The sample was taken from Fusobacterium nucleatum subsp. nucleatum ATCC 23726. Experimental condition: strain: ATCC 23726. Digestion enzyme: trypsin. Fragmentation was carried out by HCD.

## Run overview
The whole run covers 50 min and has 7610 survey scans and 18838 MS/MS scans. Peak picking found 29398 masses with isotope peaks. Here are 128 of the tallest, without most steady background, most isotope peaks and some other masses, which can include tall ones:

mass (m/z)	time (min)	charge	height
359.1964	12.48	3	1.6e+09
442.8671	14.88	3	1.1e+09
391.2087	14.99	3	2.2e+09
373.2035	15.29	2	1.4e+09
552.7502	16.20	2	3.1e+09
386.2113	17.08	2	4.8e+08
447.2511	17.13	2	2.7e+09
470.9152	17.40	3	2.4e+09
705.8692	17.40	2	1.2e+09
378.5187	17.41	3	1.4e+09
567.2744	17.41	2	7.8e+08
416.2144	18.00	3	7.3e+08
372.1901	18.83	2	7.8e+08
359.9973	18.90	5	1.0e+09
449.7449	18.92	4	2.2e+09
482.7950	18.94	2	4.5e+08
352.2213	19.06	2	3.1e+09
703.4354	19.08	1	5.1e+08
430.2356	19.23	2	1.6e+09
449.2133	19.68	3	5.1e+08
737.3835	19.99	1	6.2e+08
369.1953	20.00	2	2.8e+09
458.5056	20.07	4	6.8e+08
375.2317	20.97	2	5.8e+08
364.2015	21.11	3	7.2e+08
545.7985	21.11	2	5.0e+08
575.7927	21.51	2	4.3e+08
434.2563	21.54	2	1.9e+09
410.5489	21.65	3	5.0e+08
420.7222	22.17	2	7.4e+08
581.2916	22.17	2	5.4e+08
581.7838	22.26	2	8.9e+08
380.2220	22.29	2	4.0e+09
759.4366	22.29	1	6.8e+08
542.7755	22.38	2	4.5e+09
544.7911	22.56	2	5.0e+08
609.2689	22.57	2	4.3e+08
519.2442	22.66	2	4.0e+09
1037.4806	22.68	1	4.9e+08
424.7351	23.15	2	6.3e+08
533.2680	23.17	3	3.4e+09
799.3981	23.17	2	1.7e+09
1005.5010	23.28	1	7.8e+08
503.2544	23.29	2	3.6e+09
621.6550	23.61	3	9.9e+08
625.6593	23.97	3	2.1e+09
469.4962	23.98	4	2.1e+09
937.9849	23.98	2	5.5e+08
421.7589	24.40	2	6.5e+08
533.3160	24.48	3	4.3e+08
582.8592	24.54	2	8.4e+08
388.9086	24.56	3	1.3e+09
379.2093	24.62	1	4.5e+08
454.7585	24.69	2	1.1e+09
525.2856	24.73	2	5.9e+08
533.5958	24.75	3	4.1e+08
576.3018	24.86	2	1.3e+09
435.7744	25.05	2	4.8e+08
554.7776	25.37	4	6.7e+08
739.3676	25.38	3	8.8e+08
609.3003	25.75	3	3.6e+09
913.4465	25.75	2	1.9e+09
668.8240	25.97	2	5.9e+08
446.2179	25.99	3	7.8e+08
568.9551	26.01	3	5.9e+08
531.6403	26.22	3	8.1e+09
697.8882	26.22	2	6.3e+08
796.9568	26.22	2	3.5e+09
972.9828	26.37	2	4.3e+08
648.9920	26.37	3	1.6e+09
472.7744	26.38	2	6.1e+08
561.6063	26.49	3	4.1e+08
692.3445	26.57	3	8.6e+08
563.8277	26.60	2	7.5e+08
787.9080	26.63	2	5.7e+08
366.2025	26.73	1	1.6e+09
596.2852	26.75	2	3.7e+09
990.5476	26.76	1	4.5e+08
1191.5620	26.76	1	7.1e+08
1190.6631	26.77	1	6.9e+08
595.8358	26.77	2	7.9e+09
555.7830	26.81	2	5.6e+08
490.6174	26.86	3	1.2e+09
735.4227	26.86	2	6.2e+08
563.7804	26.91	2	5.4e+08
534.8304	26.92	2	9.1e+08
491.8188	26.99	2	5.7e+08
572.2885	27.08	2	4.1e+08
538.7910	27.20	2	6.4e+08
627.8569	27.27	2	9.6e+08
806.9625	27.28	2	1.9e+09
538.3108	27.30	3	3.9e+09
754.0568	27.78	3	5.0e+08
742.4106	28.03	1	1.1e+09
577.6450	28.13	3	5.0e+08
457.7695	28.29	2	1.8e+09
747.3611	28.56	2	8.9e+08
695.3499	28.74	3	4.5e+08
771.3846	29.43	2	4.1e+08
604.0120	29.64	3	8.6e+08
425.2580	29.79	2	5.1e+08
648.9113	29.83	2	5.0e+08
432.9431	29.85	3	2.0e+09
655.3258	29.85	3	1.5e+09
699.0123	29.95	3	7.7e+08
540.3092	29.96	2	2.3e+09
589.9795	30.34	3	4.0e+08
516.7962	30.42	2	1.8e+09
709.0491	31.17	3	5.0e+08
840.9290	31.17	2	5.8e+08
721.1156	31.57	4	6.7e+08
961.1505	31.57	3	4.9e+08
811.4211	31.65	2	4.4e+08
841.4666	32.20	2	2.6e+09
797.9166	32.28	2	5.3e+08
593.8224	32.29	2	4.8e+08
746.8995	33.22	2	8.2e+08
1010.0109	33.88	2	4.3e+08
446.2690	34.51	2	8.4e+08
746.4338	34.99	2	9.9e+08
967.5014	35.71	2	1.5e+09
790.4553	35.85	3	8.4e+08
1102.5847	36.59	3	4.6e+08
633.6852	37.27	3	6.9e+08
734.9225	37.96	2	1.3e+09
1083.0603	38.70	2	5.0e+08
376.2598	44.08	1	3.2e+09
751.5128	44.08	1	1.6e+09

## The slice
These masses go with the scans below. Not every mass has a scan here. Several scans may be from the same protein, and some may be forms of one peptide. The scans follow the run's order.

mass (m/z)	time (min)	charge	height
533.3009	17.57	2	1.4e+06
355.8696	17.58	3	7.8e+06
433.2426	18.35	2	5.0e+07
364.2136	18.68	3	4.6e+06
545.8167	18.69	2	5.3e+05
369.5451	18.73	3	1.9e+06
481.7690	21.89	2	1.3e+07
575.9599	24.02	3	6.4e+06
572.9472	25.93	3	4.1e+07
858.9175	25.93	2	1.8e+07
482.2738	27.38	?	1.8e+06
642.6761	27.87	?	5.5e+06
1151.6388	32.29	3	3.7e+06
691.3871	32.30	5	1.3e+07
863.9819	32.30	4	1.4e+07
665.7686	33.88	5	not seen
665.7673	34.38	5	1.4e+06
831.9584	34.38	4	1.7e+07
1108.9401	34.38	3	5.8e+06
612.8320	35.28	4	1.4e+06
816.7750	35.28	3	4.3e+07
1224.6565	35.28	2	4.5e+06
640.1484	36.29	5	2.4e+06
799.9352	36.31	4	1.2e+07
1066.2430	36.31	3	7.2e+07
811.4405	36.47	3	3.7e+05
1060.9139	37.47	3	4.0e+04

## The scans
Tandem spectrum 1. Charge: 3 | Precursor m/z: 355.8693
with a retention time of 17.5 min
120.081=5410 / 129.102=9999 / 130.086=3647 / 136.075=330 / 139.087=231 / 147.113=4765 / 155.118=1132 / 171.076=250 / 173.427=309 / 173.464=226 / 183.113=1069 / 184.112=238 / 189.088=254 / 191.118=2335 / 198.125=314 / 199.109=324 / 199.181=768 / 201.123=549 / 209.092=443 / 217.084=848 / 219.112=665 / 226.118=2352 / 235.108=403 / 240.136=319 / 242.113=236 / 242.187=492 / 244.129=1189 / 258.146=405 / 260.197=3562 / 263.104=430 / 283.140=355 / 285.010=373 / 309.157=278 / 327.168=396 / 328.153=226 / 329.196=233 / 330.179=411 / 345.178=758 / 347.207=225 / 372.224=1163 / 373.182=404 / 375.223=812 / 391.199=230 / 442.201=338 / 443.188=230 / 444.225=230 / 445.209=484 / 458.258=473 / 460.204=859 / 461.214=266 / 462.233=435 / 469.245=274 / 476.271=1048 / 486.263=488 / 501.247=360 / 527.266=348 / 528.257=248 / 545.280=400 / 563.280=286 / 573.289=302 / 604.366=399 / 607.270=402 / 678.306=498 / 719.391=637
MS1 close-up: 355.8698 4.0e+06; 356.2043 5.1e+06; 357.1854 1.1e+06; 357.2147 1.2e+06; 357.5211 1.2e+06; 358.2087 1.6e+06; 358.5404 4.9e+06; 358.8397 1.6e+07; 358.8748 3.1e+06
Peptide call: KAFN[Deamidated]KTDLK
Est. probability: 0.99
Competing matches: none in contention
Source protein: Acetyl-CoA C-acetyltransferase (atoB, D5RE94)
Annotation: immonium F at 120.081, y1-H2O at 129.102, y1-NH3 at 130.086, y1 at 147.113, b2-NH3 at 183.113, internal AF-CO at 191.118, internal AF at 219.112, internal FN[Deamidated]-CO at 235.108, y2-H2O at 242.187, internal N[Deamidated]K at 244.129, y2 at 260.197, internal FN[Deamidated] at 263.104, internal N[Deamidated]KT-H2O at 327.168, b3-H2O at 329.196, b3-NH3 at 330.179, internal N[Deamidated]KT at 345.178, b3 at 347.207, y3 at 375.223, internal FN[Deamidated]K at 391.199, b4-H2O at 444.225, b4-NH3 at 445.209, y4-H2O at 458.258, internal N[Deamidated]KTD at 460.204, b4 at 462.233, y4 at 476.271, y5 at 604.366, y6 at 719.391

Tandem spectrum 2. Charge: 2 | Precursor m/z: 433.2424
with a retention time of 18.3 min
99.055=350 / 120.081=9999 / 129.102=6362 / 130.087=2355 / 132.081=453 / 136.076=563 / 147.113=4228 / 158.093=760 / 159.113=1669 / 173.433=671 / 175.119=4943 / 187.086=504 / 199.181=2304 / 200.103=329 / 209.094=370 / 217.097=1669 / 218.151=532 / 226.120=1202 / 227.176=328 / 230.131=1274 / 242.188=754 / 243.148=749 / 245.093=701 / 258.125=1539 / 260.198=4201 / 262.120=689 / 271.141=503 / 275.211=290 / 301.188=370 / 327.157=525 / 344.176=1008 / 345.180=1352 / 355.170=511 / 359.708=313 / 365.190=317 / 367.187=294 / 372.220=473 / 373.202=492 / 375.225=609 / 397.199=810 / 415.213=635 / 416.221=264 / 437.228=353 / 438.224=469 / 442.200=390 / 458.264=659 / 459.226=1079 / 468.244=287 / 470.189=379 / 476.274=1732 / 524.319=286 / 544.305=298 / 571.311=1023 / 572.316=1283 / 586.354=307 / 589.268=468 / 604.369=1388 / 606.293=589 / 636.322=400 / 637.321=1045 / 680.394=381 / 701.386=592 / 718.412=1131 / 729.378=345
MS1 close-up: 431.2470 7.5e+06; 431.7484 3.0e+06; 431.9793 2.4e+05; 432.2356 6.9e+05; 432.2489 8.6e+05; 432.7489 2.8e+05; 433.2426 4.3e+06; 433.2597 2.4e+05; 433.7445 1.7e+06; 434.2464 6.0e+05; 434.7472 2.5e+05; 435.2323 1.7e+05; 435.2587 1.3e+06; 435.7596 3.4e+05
Against scan 1, this peptide measures about 200.12 Da lighter. The peaks in common include scan 1's y1, y2, y3, y4 and y5. Shifted by that mass: scan 1's b4 to 262.120 (b2 here).
Peptide call: FNKTDLK
Est. probability: 0.99
Competing matches: none in contention
Source protein: Acetyl-CoA C-acetyltransferase (atoB, D5RE94)
Annotation: immonium F at 120.081, y1-H2O at 129.102, y1-NH3 at 130.087, y1 at 147.113, y2-H2O at 242.188, internal NK at 243.148, b2-NH3 at 245.093, y2 at 260.198, b2 at 262.120, internal KTD at 345.180, y6^2+ at 359.708, y3 at 375.225, y4-H2O at 458.264, y4 at 476.274, y5-H2O at 586.354, b5-NH3 at 589.268, y5 at 604.369, b5 at 606.293, y6-NH3 at 701.386, y6 at 718.412

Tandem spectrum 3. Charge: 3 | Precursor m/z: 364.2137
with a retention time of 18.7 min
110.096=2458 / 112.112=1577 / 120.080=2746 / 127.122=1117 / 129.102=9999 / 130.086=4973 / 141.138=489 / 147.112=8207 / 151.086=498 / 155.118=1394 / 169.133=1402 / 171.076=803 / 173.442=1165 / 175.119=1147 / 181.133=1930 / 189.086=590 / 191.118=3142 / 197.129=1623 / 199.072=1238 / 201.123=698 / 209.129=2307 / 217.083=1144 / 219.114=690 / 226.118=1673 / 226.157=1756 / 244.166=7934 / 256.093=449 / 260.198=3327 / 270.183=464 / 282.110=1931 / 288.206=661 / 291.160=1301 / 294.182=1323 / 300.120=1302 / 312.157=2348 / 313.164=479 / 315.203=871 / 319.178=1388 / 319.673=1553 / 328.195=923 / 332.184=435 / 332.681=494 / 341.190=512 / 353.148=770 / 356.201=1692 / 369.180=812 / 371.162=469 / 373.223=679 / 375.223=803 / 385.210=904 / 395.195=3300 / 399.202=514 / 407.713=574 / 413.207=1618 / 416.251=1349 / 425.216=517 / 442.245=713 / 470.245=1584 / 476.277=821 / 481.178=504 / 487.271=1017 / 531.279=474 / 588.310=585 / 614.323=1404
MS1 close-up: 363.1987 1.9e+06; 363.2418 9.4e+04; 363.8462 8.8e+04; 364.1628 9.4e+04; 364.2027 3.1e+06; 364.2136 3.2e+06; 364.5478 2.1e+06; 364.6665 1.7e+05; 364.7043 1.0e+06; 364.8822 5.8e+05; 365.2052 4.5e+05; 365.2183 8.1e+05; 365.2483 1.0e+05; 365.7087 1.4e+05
Compared with scan 1, the neutral mass is about 25.03 Da heavier. The peaks in common include scan 1's y1, y2, y3 and y4. Shifted by that mass: scan 1's b4 to 487.271.
Peptide call: [Delta:H(2)C(2)]-KAFNKTDLK
Est. probability: 0.85
Competing matches: none in contention
Source protein: Acetyl-CoA C-acetyltransferase (atoB, D5RE94)
Annotation: immonium F at 120.080, a1 at 127.122, y1-H2O at 129.102, y1-NH3 at 130.086, y1 at 147.112, b1 at 155.118, b2-NH3 at 209.129, b2 at 226.157, y2 at 260.198, b3-NH3 at 356.201, b3 at 373.223, y3 at 375.223, b7-NH3^2+ at 407.713, b4-NH3 at 470.245, y4 at 476.277, b4 at 487.271

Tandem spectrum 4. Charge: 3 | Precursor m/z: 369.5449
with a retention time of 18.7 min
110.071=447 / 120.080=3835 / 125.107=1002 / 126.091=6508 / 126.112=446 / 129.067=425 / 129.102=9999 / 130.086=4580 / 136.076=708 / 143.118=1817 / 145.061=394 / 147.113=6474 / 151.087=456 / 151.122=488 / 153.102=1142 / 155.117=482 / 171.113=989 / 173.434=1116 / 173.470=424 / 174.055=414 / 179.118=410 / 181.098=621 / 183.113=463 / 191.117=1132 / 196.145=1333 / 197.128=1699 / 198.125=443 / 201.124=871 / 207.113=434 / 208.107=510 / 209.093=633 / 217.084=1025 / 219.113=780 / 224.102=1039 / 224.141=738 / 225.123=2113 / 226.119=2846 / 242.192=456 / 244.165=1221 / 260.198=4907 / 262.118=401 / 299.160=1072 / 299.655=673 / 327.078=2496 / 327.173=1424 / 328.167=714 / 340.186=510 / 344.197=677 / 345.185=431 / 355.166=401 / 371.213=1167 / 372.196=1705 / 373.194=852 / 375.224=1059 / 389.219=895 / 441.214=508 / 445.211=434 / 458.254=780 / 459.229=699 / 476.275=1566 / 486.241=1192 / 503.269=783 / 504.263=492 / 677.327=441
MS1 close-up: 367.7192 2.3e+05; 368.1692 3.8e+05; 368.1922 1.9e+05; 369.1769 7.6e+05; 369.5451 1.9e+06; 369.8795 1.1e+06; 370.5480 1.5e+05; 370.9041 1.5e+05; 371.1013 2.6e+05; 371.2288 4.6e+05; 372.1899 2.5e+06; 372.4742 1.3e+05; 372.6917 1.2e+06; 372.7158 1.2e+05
Against scan 3, this peptide measures about 15.99 Da heavier. Shared peaks include that scan's y1, y2, y3 and y4. Moved by the same mass: scan 3's b1 to 171.113, b3 to 389.219, b4 to 503.269.
Peptide call: [Acetyl]-KAFNKTDLK
Est. probability: 0.90
Competing matches: none in contention
Source protein: Acetyl-CoA C-acetyltransferase (atoB, D5RE94)
Annotation: immonium F at 120.080, y1-H2O at 129.102, y1-NH3 at 130.086, a1 at 143.118, y1 at 147.113, b1 at 171.113, b2-H2O at 224.141, b2-NH3 at 225.123, y2 at 260.198, b3-H2O at 371.213, b3-NH3 at 372.196, y3 at 375.224, b3 at 389.219, y4 at 476.275, b4-NH3 at 486.241, b4 at 503.269

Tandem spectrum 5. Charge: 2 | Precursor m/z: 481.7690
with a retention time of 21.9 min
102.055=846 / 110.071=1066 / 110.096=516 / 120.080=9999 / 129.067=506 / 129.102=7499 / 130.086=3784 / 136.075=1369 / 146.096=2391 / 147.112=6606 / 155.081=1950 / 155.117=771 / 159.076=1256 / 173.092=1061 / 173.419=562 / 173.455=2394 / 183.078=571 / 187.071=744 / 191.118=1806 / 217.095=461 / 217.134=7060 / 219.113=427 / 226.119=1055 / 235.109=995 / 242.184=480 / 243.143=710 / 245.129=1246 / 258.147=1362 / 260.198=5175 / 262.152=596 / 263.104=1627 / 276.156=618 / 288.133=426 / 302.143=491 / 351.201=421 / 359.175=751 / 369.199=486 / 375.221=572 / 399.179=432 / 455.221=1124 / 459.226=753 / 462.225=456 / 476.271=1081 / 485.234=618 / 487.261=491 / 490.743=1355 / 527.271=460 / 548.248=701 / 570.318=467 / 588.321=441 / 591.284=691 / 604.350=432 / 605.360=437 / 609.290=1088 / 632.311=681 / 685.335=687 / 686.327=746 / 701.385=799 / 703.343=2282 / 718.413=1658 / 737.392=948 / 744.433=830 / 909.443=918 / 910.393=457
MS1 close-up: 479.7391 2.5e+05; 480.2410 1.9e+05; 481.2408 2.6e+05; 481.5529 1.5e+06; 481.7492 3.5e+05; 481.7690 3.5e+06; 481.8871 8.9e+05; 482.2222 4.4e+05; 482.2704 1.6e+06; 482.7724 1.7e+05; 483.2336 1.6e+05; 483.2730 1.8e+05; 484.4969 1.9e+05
Relative to scan 3, this peptide measures about 128.10 Da lighter. Shared peaks include scan 3's y1, y2, y3 and y4. Shifted by that mass: scan 3's b3 to 245.129 (b2 here), b4 to 359.175 (b3 here).
Peptide call: [Delta:H(2)C(2)]-AFNKTDLK
Est. probability: 0.85
Competing matches: none in contention
Source protein: Acetyl-CoA C-acetyltransferase (atoB, D5RE94)
Annotation: immonium F at 120.080, y1-H2O at 129.102, y1-NH3 at 130.086, y1 at 147.112, a2 at 217.134, b2 at 245.129, y2 at 260.198, y6-NH3^2+ at 351.201, b3 at 359.175, y3 at 375.221, y4 at 476.271, b4 at 487.261, b5 at 588.321, b6-H2O at 685.335, b6-NH3 at 686.327, y6-NH3 at 701.385, b6 at 703.343, y6 at 718.413

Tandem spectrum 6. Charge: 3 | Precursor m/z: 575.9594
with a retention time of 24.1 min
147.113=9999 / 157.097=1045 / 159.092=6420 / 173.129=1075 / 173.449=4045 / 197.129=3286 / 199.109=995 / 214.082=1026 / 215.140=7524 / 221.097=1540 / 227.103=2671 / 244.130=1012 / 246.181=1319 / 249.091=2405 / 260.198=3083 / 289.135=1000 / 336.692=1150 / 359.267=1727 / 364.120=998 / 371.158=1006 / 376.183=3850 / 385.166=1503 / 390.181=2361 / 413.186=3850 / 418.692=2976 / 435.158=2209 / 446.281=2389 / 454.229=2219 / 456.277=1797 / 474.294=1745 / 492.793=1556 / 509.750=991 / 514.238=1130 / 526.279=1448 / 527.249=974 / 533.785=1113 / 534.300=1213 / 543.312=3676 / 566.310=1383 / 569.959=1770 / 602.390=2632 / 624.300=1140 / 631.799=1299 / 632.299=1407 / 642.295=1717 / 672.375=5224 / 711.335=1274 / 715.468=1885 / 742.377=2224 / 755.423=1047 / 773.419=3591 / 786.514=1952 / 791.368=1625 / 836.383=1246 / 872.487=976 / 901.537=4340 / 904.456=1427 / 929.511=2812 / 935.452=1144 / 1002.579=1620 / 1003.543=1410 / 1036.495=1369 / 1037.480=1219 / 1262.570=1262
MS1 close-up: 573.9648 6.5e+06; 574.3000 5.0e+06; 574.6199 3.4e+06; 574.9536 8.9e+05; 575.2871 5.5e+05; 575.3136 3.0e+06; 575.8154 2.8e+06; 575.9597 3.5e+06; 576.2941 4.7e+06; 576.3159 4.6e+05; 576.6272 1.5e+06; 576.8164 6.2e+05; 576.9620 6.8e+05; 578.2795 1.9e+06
Peptide call: ELC[Carbamidomethyl]KEHGVTPEWIK
Est. probability: 0.99
Competing matches: none in contention
Source protein: Acetyl-CoA C-acetyltransferase (atoB, D5RE94)
Annotation: y1 at 147.113, internal GV at 157.097, immonium W at 159.092, internal TP at 199.109, a2 at 215.140, internal PE at 227.103, y2 at 260.198, internal C[Carbamidomethyl]K at 289.135, y5^2+ at 336.692, b6-H2O^2+ at 390.181, internal PEW at 413.186, b7-H2O^2+ at 418.692, y3 at 446.281, b4-NH3 at 514.238, y9^2+ at 533.785, precursor-H2O^3+ at 569.959, b11-H2O^2+ at 631.799, b11-NH3^2+ at 632.299, b5-H2O at 642.295, y5 at 672.375, y12^2+ at 742.377, y6-H2O at 755.423, y6 at 773.419, b7-H2O at 836.383, y7 at 872.487, y8 at 929.511, b8-H2O at 935.452, b9-H2O at 1036.495, b9-NH3 at 1037.480, b11-H2O at 1262.570
Probable co-eluting peptide: M[Oxidation]TDAIKDLVK/2 at m/z 575.31, with y2 at 246.181, b2 at 249.091, y3 at 359.267, b3 at 364.120, b4 at 435.158, y4 at 474.294, y5 at 602.390, y7 at 786.514, b7 at 791.368, y8 at 901.537

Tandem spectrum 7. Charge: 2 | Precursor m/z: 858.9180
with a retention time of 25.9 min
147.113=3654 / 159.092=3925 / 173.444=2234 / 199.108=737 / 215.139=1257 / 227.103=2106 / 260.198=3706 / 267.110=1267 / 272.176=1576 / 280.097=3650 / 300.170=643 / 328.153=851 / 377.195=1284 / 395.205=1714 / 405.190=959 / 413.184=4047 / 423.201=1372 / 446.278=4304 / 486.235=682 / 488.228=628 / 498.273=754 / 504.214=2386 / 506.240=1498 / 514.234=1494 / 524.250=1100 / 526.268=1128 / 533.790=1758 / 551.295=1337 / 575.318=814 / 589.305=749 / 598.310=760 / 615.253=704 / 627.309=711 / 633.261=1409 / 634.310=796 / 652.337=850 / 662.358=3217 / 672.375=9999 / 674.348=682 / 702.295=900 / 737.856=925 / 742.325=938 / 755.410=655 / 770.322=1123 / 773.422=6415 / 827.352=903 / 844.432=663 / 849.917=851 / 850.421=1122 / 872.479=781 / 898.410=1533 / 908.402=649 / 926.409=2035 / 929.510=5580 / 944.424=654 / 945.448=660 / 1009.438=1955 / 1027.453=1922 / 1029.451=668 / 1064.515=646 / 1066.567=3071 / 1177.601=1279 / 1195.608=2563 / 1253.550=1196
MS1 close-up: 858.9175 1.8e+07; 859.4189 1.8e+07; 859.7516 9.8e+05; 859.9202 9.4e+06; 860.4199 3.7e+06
Against scan 6, this peptide measures about 9.03 Da lighter. Shared peaks include scan 6's y1, y2, y3, y5, y6, y7, y8 and y9^2+. Moved by the same mass, divided by the ion's charge: that scan's y12^2+ to 737.856.
Peptide call: ELC[Trioxidation]KEHGVTPEWIK
Est. probability: 0.90
Competing matches: none in contention
Source protein: Acetyl-CoA C-acetyltransferase (atoB, D5RE94)
Annotation: y1 at 147.113, immonium W at 159.092, internal TP at 199.108, a2 at 215.139, internal PE at 227.103, y2 at 260.198, internal EH at 267.110, internal WI-CO at 272.176, internal C[Trioxidation]K at 280.097, internal WI at 300.170, internal TPE at 328.153, internal KEH-H2O at 377.195, internal KEH at 395.205, internal PEW at 413.184, internal EHGV at 423.201, y3 at 446.278, b4-H2O at 504.214, b9-H2O^2+ at 514.234, internal PEWI at 526.268, y9^2+ at 533.790, y4 at 575.318, y10-H2O^2+ at 589.305, y10^2+ at 598.310, b5-H2O at 633.261, y11^2+ at 662.358, y5 at 672.375, y12^2+ at 737.856, y6-H2O at 755.410, b6-H2O at 770.322, y6 at 773.422, precursor-H2O^2+ at 849.917, precursor-H2O^2+ isotope at 850.421, y7 at 872.479, b8-H2O at 926.409, y8 at 929.510, b8 at 944.424, b9-H2O at 1027.453, y9 at 1066.567, y10-H2O at 1177.601, y10 at 1195.608, b11-H2O at 1253.550

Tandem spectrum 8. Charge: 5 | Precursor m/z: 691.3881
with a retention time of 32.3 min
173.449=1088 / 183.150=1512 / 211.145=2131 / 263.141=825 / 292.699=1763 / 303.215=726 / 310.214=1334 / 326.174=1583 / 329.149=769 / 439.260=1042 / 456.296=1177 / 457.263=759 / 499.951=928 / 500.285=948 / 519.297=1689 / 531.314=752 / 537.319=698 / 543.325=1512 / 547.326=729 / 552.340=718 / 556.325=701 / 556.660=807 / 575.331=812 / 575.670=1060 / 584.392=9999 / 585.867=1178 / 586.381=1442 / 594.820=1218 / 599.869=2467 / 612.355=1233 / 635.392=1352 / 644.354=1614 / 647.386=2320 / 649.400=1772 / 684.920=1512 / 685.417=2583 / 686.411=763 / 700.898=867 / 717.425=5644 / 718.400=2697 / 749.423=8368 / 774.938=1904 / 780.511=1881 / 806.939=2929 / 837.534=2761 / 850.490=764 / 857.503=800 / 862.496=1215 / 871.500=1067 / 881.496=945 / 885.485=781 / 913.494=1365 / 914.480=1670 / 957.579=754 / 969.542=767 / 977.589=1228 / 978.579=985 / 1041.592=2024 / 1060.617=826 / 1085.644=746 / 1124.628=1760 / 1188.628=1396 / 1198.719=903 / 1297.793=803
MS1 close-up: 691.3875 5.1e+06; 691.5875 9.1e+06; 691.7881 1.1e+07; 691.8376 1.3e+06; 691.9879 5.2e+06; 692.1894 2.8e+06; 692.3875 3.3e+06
Peptide call: KYNLKPLVEIVATGTGGVDPLVM[Oxidation]GM[Oxidation]GPVPAIRK
Est. probability: 0.99
Competing matches: none in contention
Source protein: Acetyl-CoA C-acetyltransferase (atoB, D5RE94)
Annotation: internal PL-CO at 183.150, internal PL at 211.145, y5^2+ at 292.699, y2 at 303.215, internal PLV at 310.214, internal DPL at 326.174, internal GGVD at 329.149, internal PLVE at 439.260, y14^3+ at 499.951, y14^3+ isotope at 500.285, b4 at 519.297, b9^2+ at 543.325, internal PLVEI at 552.340, y5 at 584.392, y11^2+ at 594.820, b10^2+ at 599.869, y12-CH4SO^2+ at 612.355, y12^2+ at 644.354, b5 at 647.386, b11^2+ at 649.400, b12^2+ at 684.920, y13^2+ at 700.898, y14-CH4SO^2+ at 717.425, y14^2+ at 749.423, y15-CH4SO^2+ at 774.938, y7 at 780.511, y15^2+ at 806.939, y8 at 837.534, b17-H2O^2+ at 862.496, b17^2+ at 871.500, y18-CH4SO^2+ at 881.496, y18^2+ at 913.494, b19-H2O^2+ at 969.542, y10-CH4SO at 977.589, y10 at 1041.592, b9 at 1085.644, b22-NH3^2+ at 1124.628, y11 at 1188.628, b10 at 1198.719, b11 at 1297.793

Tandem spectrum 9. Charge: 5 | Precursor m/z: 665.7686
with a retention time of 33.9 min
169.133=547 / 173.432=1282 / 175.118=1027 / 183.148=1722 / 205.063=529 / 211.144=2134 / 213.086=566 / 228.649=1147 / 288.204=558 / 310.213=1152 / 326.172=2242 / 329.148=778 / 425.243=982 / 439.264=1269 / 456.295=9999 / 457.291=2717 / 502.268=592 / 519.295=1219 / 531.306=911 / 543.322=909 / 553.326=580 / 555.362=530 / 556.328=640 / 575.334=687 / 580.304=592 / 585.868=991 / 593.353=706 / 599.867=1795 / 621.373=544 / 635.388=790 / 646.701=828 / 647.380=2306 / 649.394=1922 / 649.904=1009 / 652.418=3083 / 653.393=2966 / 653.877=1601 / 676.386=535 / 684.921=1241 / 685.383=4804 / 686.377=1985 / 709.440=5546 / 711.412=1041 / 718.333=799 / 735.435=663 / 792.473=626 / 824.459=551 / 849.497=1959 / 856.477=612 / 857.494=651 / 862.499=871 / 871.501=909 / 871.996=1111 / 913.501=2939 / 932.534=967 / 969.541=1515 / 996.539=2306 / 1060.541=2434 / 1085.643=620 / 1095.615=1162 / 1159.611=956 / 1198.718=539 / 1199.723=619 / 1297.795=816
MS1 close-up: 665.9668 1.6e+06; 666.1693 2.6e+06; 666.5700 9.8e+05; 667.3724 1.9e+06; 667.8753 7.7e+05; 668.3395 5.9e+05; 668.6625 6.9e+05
Compared with scan 8, the neutral mass is about 128.10 Da lighter. Recurring here: scan 8's b9, b9^2+, b10, b10^2+, b11, b11^2+, b12^2+ and b17^2+. Moved by the same mass, divided by the ion's charge: scan 8's y2 to 175.118 (y1 here), y5 to 456.295 (y4 here), y5^2+ to 228.649 (y4^2+ here), y7 to 652.418 (y6 here), y8 to 709.440 (y7 here).
Peptide call: KYNLKPLVEIVATGTGGVDPLVM[Oxidation]GM[Oxidation]GPVPAIR
Est. probability: 0.99
Competing matches: none in contention
Source protein: Acetyl-CoA C-acetyltransferase (atoB, D5RE94)
Annotation: y1 at 175.118, internal PL-CO at 183.148, internal M[Oxidation]G at 205.063, internal PL at 211.144, internal DP at 213.086, y4^2+ at 228.649, y2 at 288.204, internal PLV at 310.213, internal DPL at 326.172, internal GGVD at 329.148, internal VDPL at 425.243, y4-NH3 at 439.264, y4 at 456.295, b4-NH3 at 502.268, b4 at 519.295, b9^2+ at 543.322, y5 at 555.362, y11^2+ at 580.304, b10^2+ at 599.867, y6-NH3 at 635.388, b5 at 647.380, b11^2+ at 649.394, y6 at 652.418, b12^2+ at 684.921, y13^2+ at 685.383, y7 at 709.440, b13^2+ at 735.435, y8-CH4SO at 792.473, y9-CH4SO at 849.497, y8 at 856.477, b17-H2O^2+ at 862.499, b17^2+ at 871.501, b17^2+ isotope at 871.996, y9 at 913.501, b19-H2O^2+ at 969.541, y10-CH4SO at 996.539, y10 at 1060.541, b9 at 1085.643, y11 at 1159.611, b10 at 1198.718, b10 isotope at 1199.723, b11 at 1297.795

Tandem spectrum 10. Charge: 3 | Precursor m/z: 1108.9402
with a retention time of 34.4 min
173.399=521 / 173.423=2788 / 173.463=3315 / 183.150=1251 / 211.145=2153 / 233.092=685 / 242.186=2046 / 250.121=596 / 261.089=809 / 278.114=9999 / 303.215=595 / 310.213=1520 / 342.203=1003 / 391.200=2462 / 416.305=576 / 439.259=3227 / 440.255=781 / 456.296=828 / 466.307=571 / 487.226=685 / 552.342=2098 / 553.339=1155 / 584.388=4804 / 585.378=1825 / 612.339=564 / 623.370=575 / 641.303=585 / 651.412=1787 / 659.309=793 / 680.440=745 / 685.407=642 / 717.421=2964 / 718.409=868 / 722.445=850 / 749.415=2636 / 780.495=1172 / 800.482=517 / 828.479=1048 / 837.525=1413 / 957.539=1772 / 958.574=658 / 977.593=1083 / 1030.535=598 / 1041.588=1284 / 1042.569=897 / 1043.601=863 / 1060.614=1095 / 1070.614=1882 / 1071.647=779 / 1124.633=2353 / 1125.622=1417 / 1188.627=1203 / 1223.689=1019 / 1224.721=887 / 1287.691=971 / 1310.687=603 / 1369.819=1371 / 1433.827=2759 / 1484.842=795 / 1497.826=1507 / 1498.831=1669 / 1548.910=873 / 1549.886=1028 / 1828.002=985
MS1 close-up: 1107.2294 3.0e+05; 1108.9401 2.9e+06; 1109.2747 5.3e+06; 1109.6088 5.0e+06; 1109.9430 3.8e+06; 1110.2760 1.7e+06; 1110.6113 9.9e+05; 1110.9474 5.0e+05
Compared with scan 8, the neutral mass is about 128.11 Da lighter. Recurring here: scan 8's y2, y5, y7, y8, y10, y11 and y14^2+. Moved by the same mass: that scan's b4 to 391.200 (b3 here), b9 to 957.539 (b8 here), b10 to 1070.614 (b9 here).
Peptide call: YNLKPLVEIVATGTGGVDPLVM[Oxidation]GM[Oxidation]GPVPAIRK
Est. probability: 0.90
Competing matches: none in contention
Source protein: Acetyl-CoA C-acetyltransferase (atoB, D5RE94)
Annotation: a2 at 250.121, b2-NH3 at 261.089, b2 at 278.114, y2 at 303.215, internal PLV at 310.213, internal LVE at 342.203, b3 at 391.200, y3 at 416.305, internal PLVEI at 552.342, y5 at 584.388, internal PLVEIV at 651.412, y14-CH4SO^2+ at 717.421, y14^2+ at 749.415, y7 at 780.495, y8 at 837.525, b8 at 957.539, y10-CH4SO at 977.593, y10 at 1041.588, b9 at 1070.614, y11 at 1188.627, b11-NH3 at 1223.689, y12 at 1287.691, y14-CH4SO at 1433.827, y14 at 1497.826, y14 isotope at 1498.831, b18 at 1828.002

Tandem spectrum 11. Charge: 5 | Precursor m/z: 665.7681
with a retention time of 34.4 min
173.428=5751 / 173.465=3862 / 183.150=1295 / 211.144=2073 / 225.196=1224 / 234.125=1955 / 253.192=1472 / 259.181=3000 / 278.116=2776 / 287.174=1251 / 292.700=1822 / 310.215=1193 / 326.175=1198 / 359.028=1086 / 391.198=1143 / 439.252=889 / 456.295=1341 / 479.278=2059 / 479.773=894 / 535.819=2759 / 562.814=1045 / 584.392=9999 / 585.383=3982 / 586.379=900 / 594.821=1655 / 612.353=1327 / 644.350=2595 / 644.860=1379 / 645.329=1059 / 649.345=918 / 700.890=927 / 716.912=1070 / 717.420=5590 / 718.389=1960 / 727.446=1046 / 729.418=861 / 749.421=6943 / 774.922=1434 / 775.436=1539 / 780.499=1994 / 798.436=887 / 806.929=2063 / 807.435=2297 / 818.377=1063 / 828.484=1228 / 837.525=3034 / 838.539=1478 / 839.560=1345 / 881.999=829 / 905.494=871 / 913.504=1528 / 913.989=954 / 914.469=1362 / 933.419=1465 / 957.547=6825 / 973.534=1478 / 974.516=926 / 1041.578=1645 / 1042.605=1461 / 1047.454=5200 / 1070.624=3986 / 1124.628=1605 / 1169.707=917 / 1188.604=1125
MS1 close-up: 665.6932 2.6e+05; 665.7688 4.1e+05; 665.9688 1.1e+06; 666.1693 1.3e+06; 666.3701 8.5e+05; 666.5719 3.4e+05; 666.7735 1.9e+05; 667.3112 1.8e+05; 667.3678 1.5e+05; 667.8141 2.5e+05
The same neutral mass as scan 10, at another charge and at about the same time. Shared peaks include scan 10's b8, b9, y5, y7, y8, y10, y11 and y14^2+.
Peptide call: YNLKPLVEIVATGTGGVDPLVM[Oxidation]GM[Oxidation]GPVPAIRK
Est. probability: 0.99
Competing matches: none in contention
Source protein: Acetyl-CoA C-acetyltransferase (atoB, D5RE94)
Annotation: internal PL-CO at 183.150, internal PL at 211.144, b2 at 278.116, y5^2+ at 292.700, internal PLV at 310.215, b3 at 391.198, internal PLVE at 439.252, b8^2+ at 479.278, b9^2+ at 535.819, y11-CH4SO^2+ at 562.814, y5 at 584.392, y11^2+ at 594.821, b11-NH3^2+ at 612.353, y12^2+ at 644.350, y13^2+ at 700.890, y14-CH4SO^2+ at 717.420, b6 at 729.418, y14^2+ at 749.421, y7 at 780.499, b16-H2O^2+ at 798.436, y15^2+ at 806.929, b16^2+ at 807.435, b7 at 828.484, y8 at 837.525, b18-H2O^2+ at 905.494, y18^2+ at 913.504, b8 at 957.547, y10 at 1041.578, b9 at 1070.624, y11-CH4SO at 1124.628, b10 at 1169.707, y11 at 1188.604

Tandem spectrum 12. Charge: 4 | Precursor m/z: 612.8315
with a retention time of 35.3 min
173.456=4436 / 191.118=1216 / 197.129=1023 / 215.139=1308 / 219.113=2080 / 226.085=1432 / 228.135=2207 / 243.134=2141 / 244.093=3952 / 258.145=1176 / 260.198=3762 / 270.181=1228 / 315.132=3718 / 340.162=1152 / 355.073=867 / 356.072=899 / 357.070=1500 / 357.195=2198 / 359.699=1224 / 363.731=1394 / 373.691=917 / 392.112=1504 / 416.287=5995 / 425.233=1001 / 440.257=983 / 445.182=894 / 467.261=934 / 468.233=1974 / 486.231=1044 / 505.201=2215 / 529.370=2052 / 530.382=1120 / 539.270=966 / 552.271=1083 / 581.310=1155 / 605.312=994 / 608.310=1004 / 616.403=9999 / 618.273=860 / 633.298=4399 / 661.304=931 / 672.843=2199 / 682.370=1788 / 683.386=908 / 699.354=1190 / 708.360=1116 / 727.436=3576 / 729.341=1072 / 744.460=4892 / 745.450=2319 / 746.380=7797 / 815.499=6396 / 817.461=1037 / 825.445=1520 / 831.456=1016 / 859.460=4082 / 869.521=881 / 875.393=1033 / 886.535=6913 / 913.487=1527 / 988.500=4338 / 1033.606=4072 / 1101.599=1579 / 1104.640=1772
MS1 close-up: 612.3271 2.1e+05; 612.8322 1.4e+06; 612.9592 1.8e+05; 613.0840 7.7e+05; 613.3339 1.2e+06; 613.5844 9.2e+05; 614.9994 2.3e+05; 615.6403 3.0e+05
Peptide call: LKDM[Oxidation]ELIELNEAFAAQSLGVIK
Est. probability: 0.99
Competing matches: none in contention
Source protein: Acetyl-CoA C-acetyltransferase (atoB, D5RE94)
Annotation: internal AF-CO at 191.118, internal EL-CO at 215.139, internal AF at 219.113, internal NE-H2O at 226.085, internal LN at 228.135, internal EL at 243.134, internal NE at 244.093, internal SLG at 258.145, y2 at 260.198, internal LGV at 270.181, internal NEA at 315.132, y7-H2O^2+ at 363.731, b6^2+ at 373.691, internal DM[Oxidation]E at 392.112, y4 at 416.287, y5 at 529.370, y6 at 616.403, b5 at 633.298, b11^2+ at 672.843, b12-H2O^2+ at 699.354, b12^2+ at 708.360, y7-NH3 at 727.436, b6-NH3 at 729.341, y7 at 744.460, b6 at 746.380, y8 at 815.499, b7 at 859.460, y9 at 886.535, b8 at 988.500, y10 at 1033.606, b9 at 1101.599, y11 at 1104.640

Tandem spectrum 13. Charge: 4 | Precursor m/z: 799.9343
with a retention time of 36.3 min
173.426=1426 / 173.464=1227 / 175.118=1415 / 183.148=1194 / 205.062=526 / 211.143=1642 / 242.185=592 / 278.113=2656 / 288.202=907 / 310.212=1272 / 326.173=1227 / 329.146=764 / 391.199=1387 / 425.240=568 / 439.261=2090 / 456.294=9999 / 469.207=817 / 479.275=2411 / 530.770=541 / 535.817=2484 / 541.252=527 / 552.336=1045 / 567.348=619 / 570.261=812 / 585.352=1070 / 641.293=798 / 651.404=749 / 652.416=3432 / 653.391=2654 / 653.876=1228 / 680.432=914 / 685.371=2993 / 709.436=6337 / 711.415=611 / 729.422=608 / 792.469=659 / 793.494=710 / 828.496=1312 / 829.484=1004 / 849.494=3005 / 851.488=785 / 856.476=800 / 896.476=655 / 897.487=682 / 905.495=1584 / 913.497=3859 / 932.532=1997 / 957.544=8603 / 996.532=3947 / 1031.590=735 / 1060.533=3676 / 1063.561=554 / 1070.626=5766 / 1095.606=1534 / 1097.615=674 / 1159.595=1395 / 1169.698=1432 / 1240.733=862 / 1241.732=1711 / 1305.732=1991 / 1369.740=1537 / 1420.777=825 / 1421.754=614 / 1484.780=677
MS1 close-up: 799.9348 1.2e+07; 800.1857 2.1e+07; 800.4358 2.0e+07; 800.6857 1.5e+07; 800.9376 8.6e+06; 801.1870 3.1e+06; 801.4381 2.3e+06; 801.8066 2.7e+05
Compared with scan 10, the neutral mass is about 128.09 Da lighter. Recurring here: that scan's b2, b3, b8 and b9. Shifted by that mass: that scan's y2 to 175.118 (y1 here), y5 to 456.294 (y4 here), y7 to 652.416 (y6 here), y8 to 709.436 (y7 here), y10 to 913.497 (y9 here).
Peptide call: YNLKPLVEIVATGTGGVDPLVM[Oxidation]GM[Oxidation]GPVPAIR
Est. probability: 0.99
Competing matches: none in contention
Source protein: Acetyl-CoA C-acetyltransferase (atoB, D5RE94)
Annotation: y1 at 175.118, internal PL-CO at 183.148, internal PL at 211.143, internal LK at 242.185, b2 at 278.113, y2 at 288.202, internal PLV at 310.212, internal DPL at 326.173, internal GGVD at 329.146, b3 at 391.199, internal VDPL at 425.240, y4-NH3 at 439.261, y4 at 456.294, b8^2+ at 479.275, y10^2+ at 530.770, b9^2+ at 535.817, b10^2+ at 585.352, internal PLVEIV at 651.404, y6 at 652.416, y13^2+ at 685.371, y7 at 709.436, b6-H2O at 711.415, b6 at 729.422, y8-CH4SO at 792.469, b7 at 828.496, y9-CH4SO at 849.494, y8 at 856.476, y9-NH3 at 896.476, b18-H2O^2+ at 905.495, y9 at 913.497, b8 at 957.544, y10-CH4SO at 996.532, y10 at 1060.533, b9 at 1070.626, y11-CH4SO at 1095.606, y11 at 1159.595, b10 at 1169.698, b11 at 1240.733, y13-CH4SO at 1305.732, y13 at 1369.740, y14 at 1484.780

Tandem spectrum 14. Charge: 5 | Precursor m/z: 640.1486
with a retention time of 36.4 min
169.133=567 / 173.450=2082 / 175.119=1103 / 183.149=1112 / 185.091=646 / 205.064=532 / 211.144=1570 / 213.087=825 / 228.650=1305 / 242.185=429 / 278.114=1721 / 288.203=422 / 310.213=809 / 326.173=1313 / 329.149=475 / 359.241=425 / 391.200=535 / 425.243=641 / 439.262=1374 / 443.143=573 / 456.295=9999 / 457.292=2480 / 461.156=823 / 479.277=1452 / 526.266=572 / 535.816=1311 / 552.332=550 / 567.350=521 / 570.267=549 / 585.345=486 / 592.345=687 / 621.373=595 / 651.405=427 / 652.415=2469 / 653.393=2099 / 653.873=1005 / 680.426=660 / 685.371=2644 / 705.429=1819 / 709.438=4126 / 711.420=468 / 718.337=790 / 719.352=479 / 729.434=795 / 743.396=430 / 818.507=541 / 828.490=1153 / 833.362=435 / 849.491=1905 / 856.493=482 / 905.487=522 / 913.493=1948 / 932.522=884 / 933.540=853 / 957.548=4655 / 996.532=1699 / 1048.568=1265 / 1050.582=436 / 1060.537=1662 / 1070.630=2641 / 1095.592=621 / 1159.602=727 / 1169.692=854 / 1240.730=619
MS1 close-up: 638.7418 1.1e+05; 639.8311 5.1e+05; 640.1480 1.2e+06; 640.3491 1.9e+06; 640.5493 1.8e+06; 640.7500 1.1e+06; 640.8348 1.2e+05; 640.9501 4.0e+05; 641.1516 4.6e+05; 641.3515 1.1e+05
Same neutral mass as scan 13, in a different charge state and at about the same time. Shared peaks include scan 13's y2, y4, y6, y7, y9, y10, y11 and y13^2+.
Peptide call: YNLKPLVEIVATGTGGVDPLVM[Oxidation]GM[Oxidation]GPVPAIR
Est. probability: 0.99
Competing matches: none in contention
Source protein: Acetyl-CoA C-acetyltransferase (atoB, D5RE94)
Annotation: y1 at 175.119, internal PL-CO at 183.149, internal DP-CO at 185.091, internal M[Oxidation]G at 205.064, internal PL at 211.144, internal DP at 213.087, y4^2+ at 228.650, internal LK at 242.185, b2 at 278.114, y2 at 288.203, internal PLV at 310.213, internal DPL at 326.173, internal GGVD at 329.149, y3 at 359.241, b3 at 391.200, internal VDPL at 425.243, y4-NH3 at 439.262, y4 at 456.295, b8^2+ at 479.277, b9^2+ at 535.816, b10^2+ at 585.345, internal PLVEIV at 651.405, y6 at 652.415, y13^2+ at 685.371, y7 at 709.438, b6-H2O at 711.420, b6 at 729.434, b7 at 828.490, y9-CH4SO at 849.491, b18-H2O^2+ at 905.487, y9 at 913.493, b8 at 957.548, y10-CH4SO at 996.532, y10 at 1060.537, b9 at 1070.630, y11 at 1159.602, b10 at 1169.692, b11 at 1240.730

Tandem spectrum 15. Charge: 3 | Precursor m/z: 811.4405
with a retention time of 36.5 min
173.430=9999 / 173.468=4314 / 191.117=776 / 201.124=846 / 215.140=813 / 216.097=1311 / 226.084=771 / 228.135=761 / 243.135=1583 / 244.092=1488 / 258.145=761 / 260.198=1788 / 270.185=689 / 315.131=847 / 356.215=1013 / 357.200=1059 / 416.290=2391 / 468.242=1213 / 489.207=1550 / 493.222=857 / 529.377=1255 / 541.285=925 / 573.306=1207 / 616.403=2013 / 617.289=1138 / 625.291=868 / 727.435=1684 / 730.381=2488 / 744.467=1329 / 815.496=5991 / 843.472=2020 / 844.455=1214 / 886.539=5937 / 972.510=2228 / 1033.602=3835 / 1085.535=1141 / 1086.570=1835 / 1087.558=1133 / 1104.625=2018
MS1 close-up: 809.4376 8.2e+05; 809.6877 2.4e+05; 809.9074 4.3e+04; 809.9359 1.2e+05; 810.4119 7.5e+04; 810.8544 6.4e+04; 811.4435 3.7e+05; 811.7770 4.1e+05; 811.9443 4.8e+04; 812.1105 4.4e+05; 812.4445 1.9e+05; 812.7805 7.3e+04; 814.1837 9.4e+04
Against scan 12, this peptide measures about 16.00 Da lighter. Shared peaks include scan 12's y4, y5, y6, y7, y8, y9, y10 and y11. Shifted by that mass: that scan's b5 to 617.289, b6 to 730.381, b7 to 843.472, b8 to 972.510.
Peptide call: LKDMELIELNEAFAAQSLGVIK
Est. probability: 0.99
Competing matches: none in contention
Source protein: Acetyl-CoA C-acetyltransferase (atoB, D5RE94)
Annotation: internal SL at 201.124, internal EL-CO at 215.140, internal QS at 216.097, internal NE-H2O at 226.084, internal LN at 228.135, internal EL at 243.135, internal NE at 244.092, internal SLG at 258.145, y2 at 260.198, internal NEA at 315.131, y4 at 416.290, y5 at 529.377, y6 at 616.403, b5 at 617.289, y7-NH3 at 727.435, b6 at 730.381, y7 at 744.467, y8 at 815.496, b7 at 843.472, y9 at 886.539, b8 at 972.510, y10 at 1033.602, y20-NH3^2+ at 1087.558, y11 at 1104.625

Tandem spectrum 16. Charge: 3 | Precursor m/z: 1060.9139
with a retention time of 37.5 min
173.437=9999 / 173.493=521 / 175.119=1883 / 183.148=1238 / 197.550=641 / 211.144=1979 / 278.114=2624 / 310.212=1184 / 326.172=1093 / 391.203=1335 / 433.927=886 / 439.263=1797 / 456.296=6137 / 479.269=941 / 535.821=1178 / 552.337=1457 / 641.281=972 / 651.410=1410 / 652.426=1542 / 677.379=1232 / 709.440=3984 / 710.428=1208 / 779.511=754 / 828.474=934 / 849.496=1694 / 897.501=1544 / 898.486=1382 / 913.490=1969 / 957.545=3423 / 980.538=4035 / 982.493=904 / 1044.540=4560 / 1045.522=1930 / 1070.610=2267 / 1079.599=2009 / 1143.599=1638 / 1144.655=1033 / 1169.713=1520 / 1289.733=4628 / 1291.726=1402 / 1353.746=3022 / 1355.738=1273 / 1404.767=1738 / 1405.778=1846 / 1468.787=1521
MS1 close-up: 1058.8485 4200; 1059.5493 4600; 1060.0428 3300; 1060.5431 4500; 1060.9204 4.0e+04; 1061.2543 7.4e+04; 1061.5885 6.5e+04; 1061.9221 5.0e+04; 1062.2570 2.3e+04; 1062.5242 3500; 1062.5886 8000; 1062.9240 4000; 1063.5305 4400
Against scan 14, the neutral mass is about 15.99 Da lighter. Shared peaks include scan 14's b8^2+, b9, b9^2+, b10, y1, y4, y6 and y7. Shifted by that mass, divided by the ion's charge: that scan's y9 to 897.501, y10 to 1044.540, y11 to 1143.599, y13^2+ to 677.379.
Peptide call: YNLKPLVEIVATGTGGVDPLVM[Oxidation]GMGPVPAIR
Est. probability: 0.60
Competing matches: YNLKPLVEIVATGTGGVDPLVMGM[Oxidation]GPVPAIR (prob. 0.30)
Source protein: Acetyl-CoA C-acetyltransferase (atoB, D5RE94)
Annotation under the best match: y1 at 175.119, internal PL at 211.144, b2 at 278.114, internal PLV at 310.212, internal DPL at 326.172, b3 at 391.203, y4-NH3 at 439.263, y4 at 456.296, b8^2+ at 479.269, b9^2+ at 535.821, internal PLVEIV at 651.410, y6 at 652.426, y13^2+ at 677.379, y7 at 709.440, y9 at 897.501, b8 at 957.545, y10-CH4SO at 980.538, y10 at 1044.540, b9 at 1070.610, y11 at 1143.599, b10 at 1169.713, y13 at 1353.746, y14-CH4SO at 1404.767, y14-CH4SO isotope at 1405.778, y14 at 1468.787

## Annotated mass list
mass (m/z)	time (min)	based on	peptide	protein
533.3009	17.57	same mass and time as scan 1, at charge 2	KAFN[Deamidated]KTDLK	atoB
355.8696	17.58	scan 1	KAFN[Deamidated]KTDLK	atoB
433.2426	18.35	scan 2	FNKTDLK	atoB
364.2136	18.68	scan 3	[Delta:H(2)C(2)]-KAFNKTDLK	atoB
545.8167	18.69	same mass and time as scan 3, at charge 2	[Delta:H(2)C(2)]-KAFNKTDLK	atoB
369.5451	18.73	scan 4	[Acetyl]-KAFNKTDLK	atoB
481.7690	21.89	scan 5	[Delta:H(2)C(2)]-AFNKTDLK	atoB
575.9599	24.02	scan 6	ELC[Carbamidomethyl]KEHGVTPEWIK	atoB
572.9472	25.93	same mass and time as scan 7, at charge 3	ELC[Trioxidation]KEHGVTPEWIK	atoB
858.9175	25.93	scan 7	ELC[Trioxidation]KEHGVTPEWIK	atoB
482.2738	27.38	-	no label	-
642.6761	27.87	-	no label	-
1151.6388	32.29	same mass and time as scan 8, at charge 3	KYNLKPLVEIVATGTGGVDPLVM[Oxidation]GM[Oxidation]GPVPAIRK	atoB
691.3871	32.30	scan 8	KYNLKPLVEIVATGTGGVDPLVM[Oxidation]GM[Oxidation]GPVPAIRK	atoB
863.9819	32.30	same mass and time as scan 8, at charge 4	KYNLKPLVEIVATGTGGVDPLVM[Oxidation]GM[Oxidation]GPVPAIRK	atoB
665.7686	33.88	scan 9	KYNLKPLVEIVATGTGGVDPLVM[Oxidation]GM[Oxidation]GPVPAIR	atoB
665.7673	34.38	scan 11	YNLKPLVEIVATGTGGVDPLVM[Oxidation]GM[Oxidation]GPVPAIRK	atoB
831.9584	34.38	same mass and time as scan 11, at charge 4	YNLKPLVEIVATGTGGVDPLVM[Oxidation]GM[Oxidation]GPVPAIRK	atoB
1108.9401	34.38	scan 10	YNLKPLVEIVATGTGGVDPLVM[Oxidation]GM[Oxidation]GPVPAIRK	atoB
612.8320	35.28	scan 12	LKDM[Oxidation]ELIELNEAFAAQSLGVIK	atoB
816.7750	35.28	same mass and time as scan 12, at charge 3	LKDM[Oxidation]ELIELNEAFAAQSLGVIK	atoB
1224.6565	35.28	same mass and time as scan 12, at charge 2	LKDM[Oxidation]ELIELNEAFAAQSLGVIK	atoB
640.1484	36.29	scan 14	YNLKPLVEIVATGTGGVDPLVM[Oxidation]GM[Oxidation]GPVPAIR	atoB
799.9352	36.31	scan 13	YNLKPLVEIVATGTGGVDPLVM[Oxidation]GM[Oxidation]GPVPAIR	atoB
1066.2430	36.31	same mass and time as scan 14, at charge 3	YNLKPLVEIVATGTGGVDPLVM[Oxidation]GM[Oxidation]GPVPAIR	atoB
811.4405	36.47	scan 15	LKDMELIELNEAFAAQSLGVIK	atoB
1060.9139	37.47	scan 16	YNLKPLVEIVATGTGGVDPLVM[Oxidation]GMGPVPAIR (site uncertain)	atoB

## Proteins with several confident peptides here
- Scans 1, 2, 3, 4, 5, 6, 7, 8, 9, 10, 11, 12, 13, 14, 15 and 16: 9 peptides of Acetyl-CoA C-acetyltransferase (atoB, D5RE94). These scans cover residues 267-343 of its 402 residues.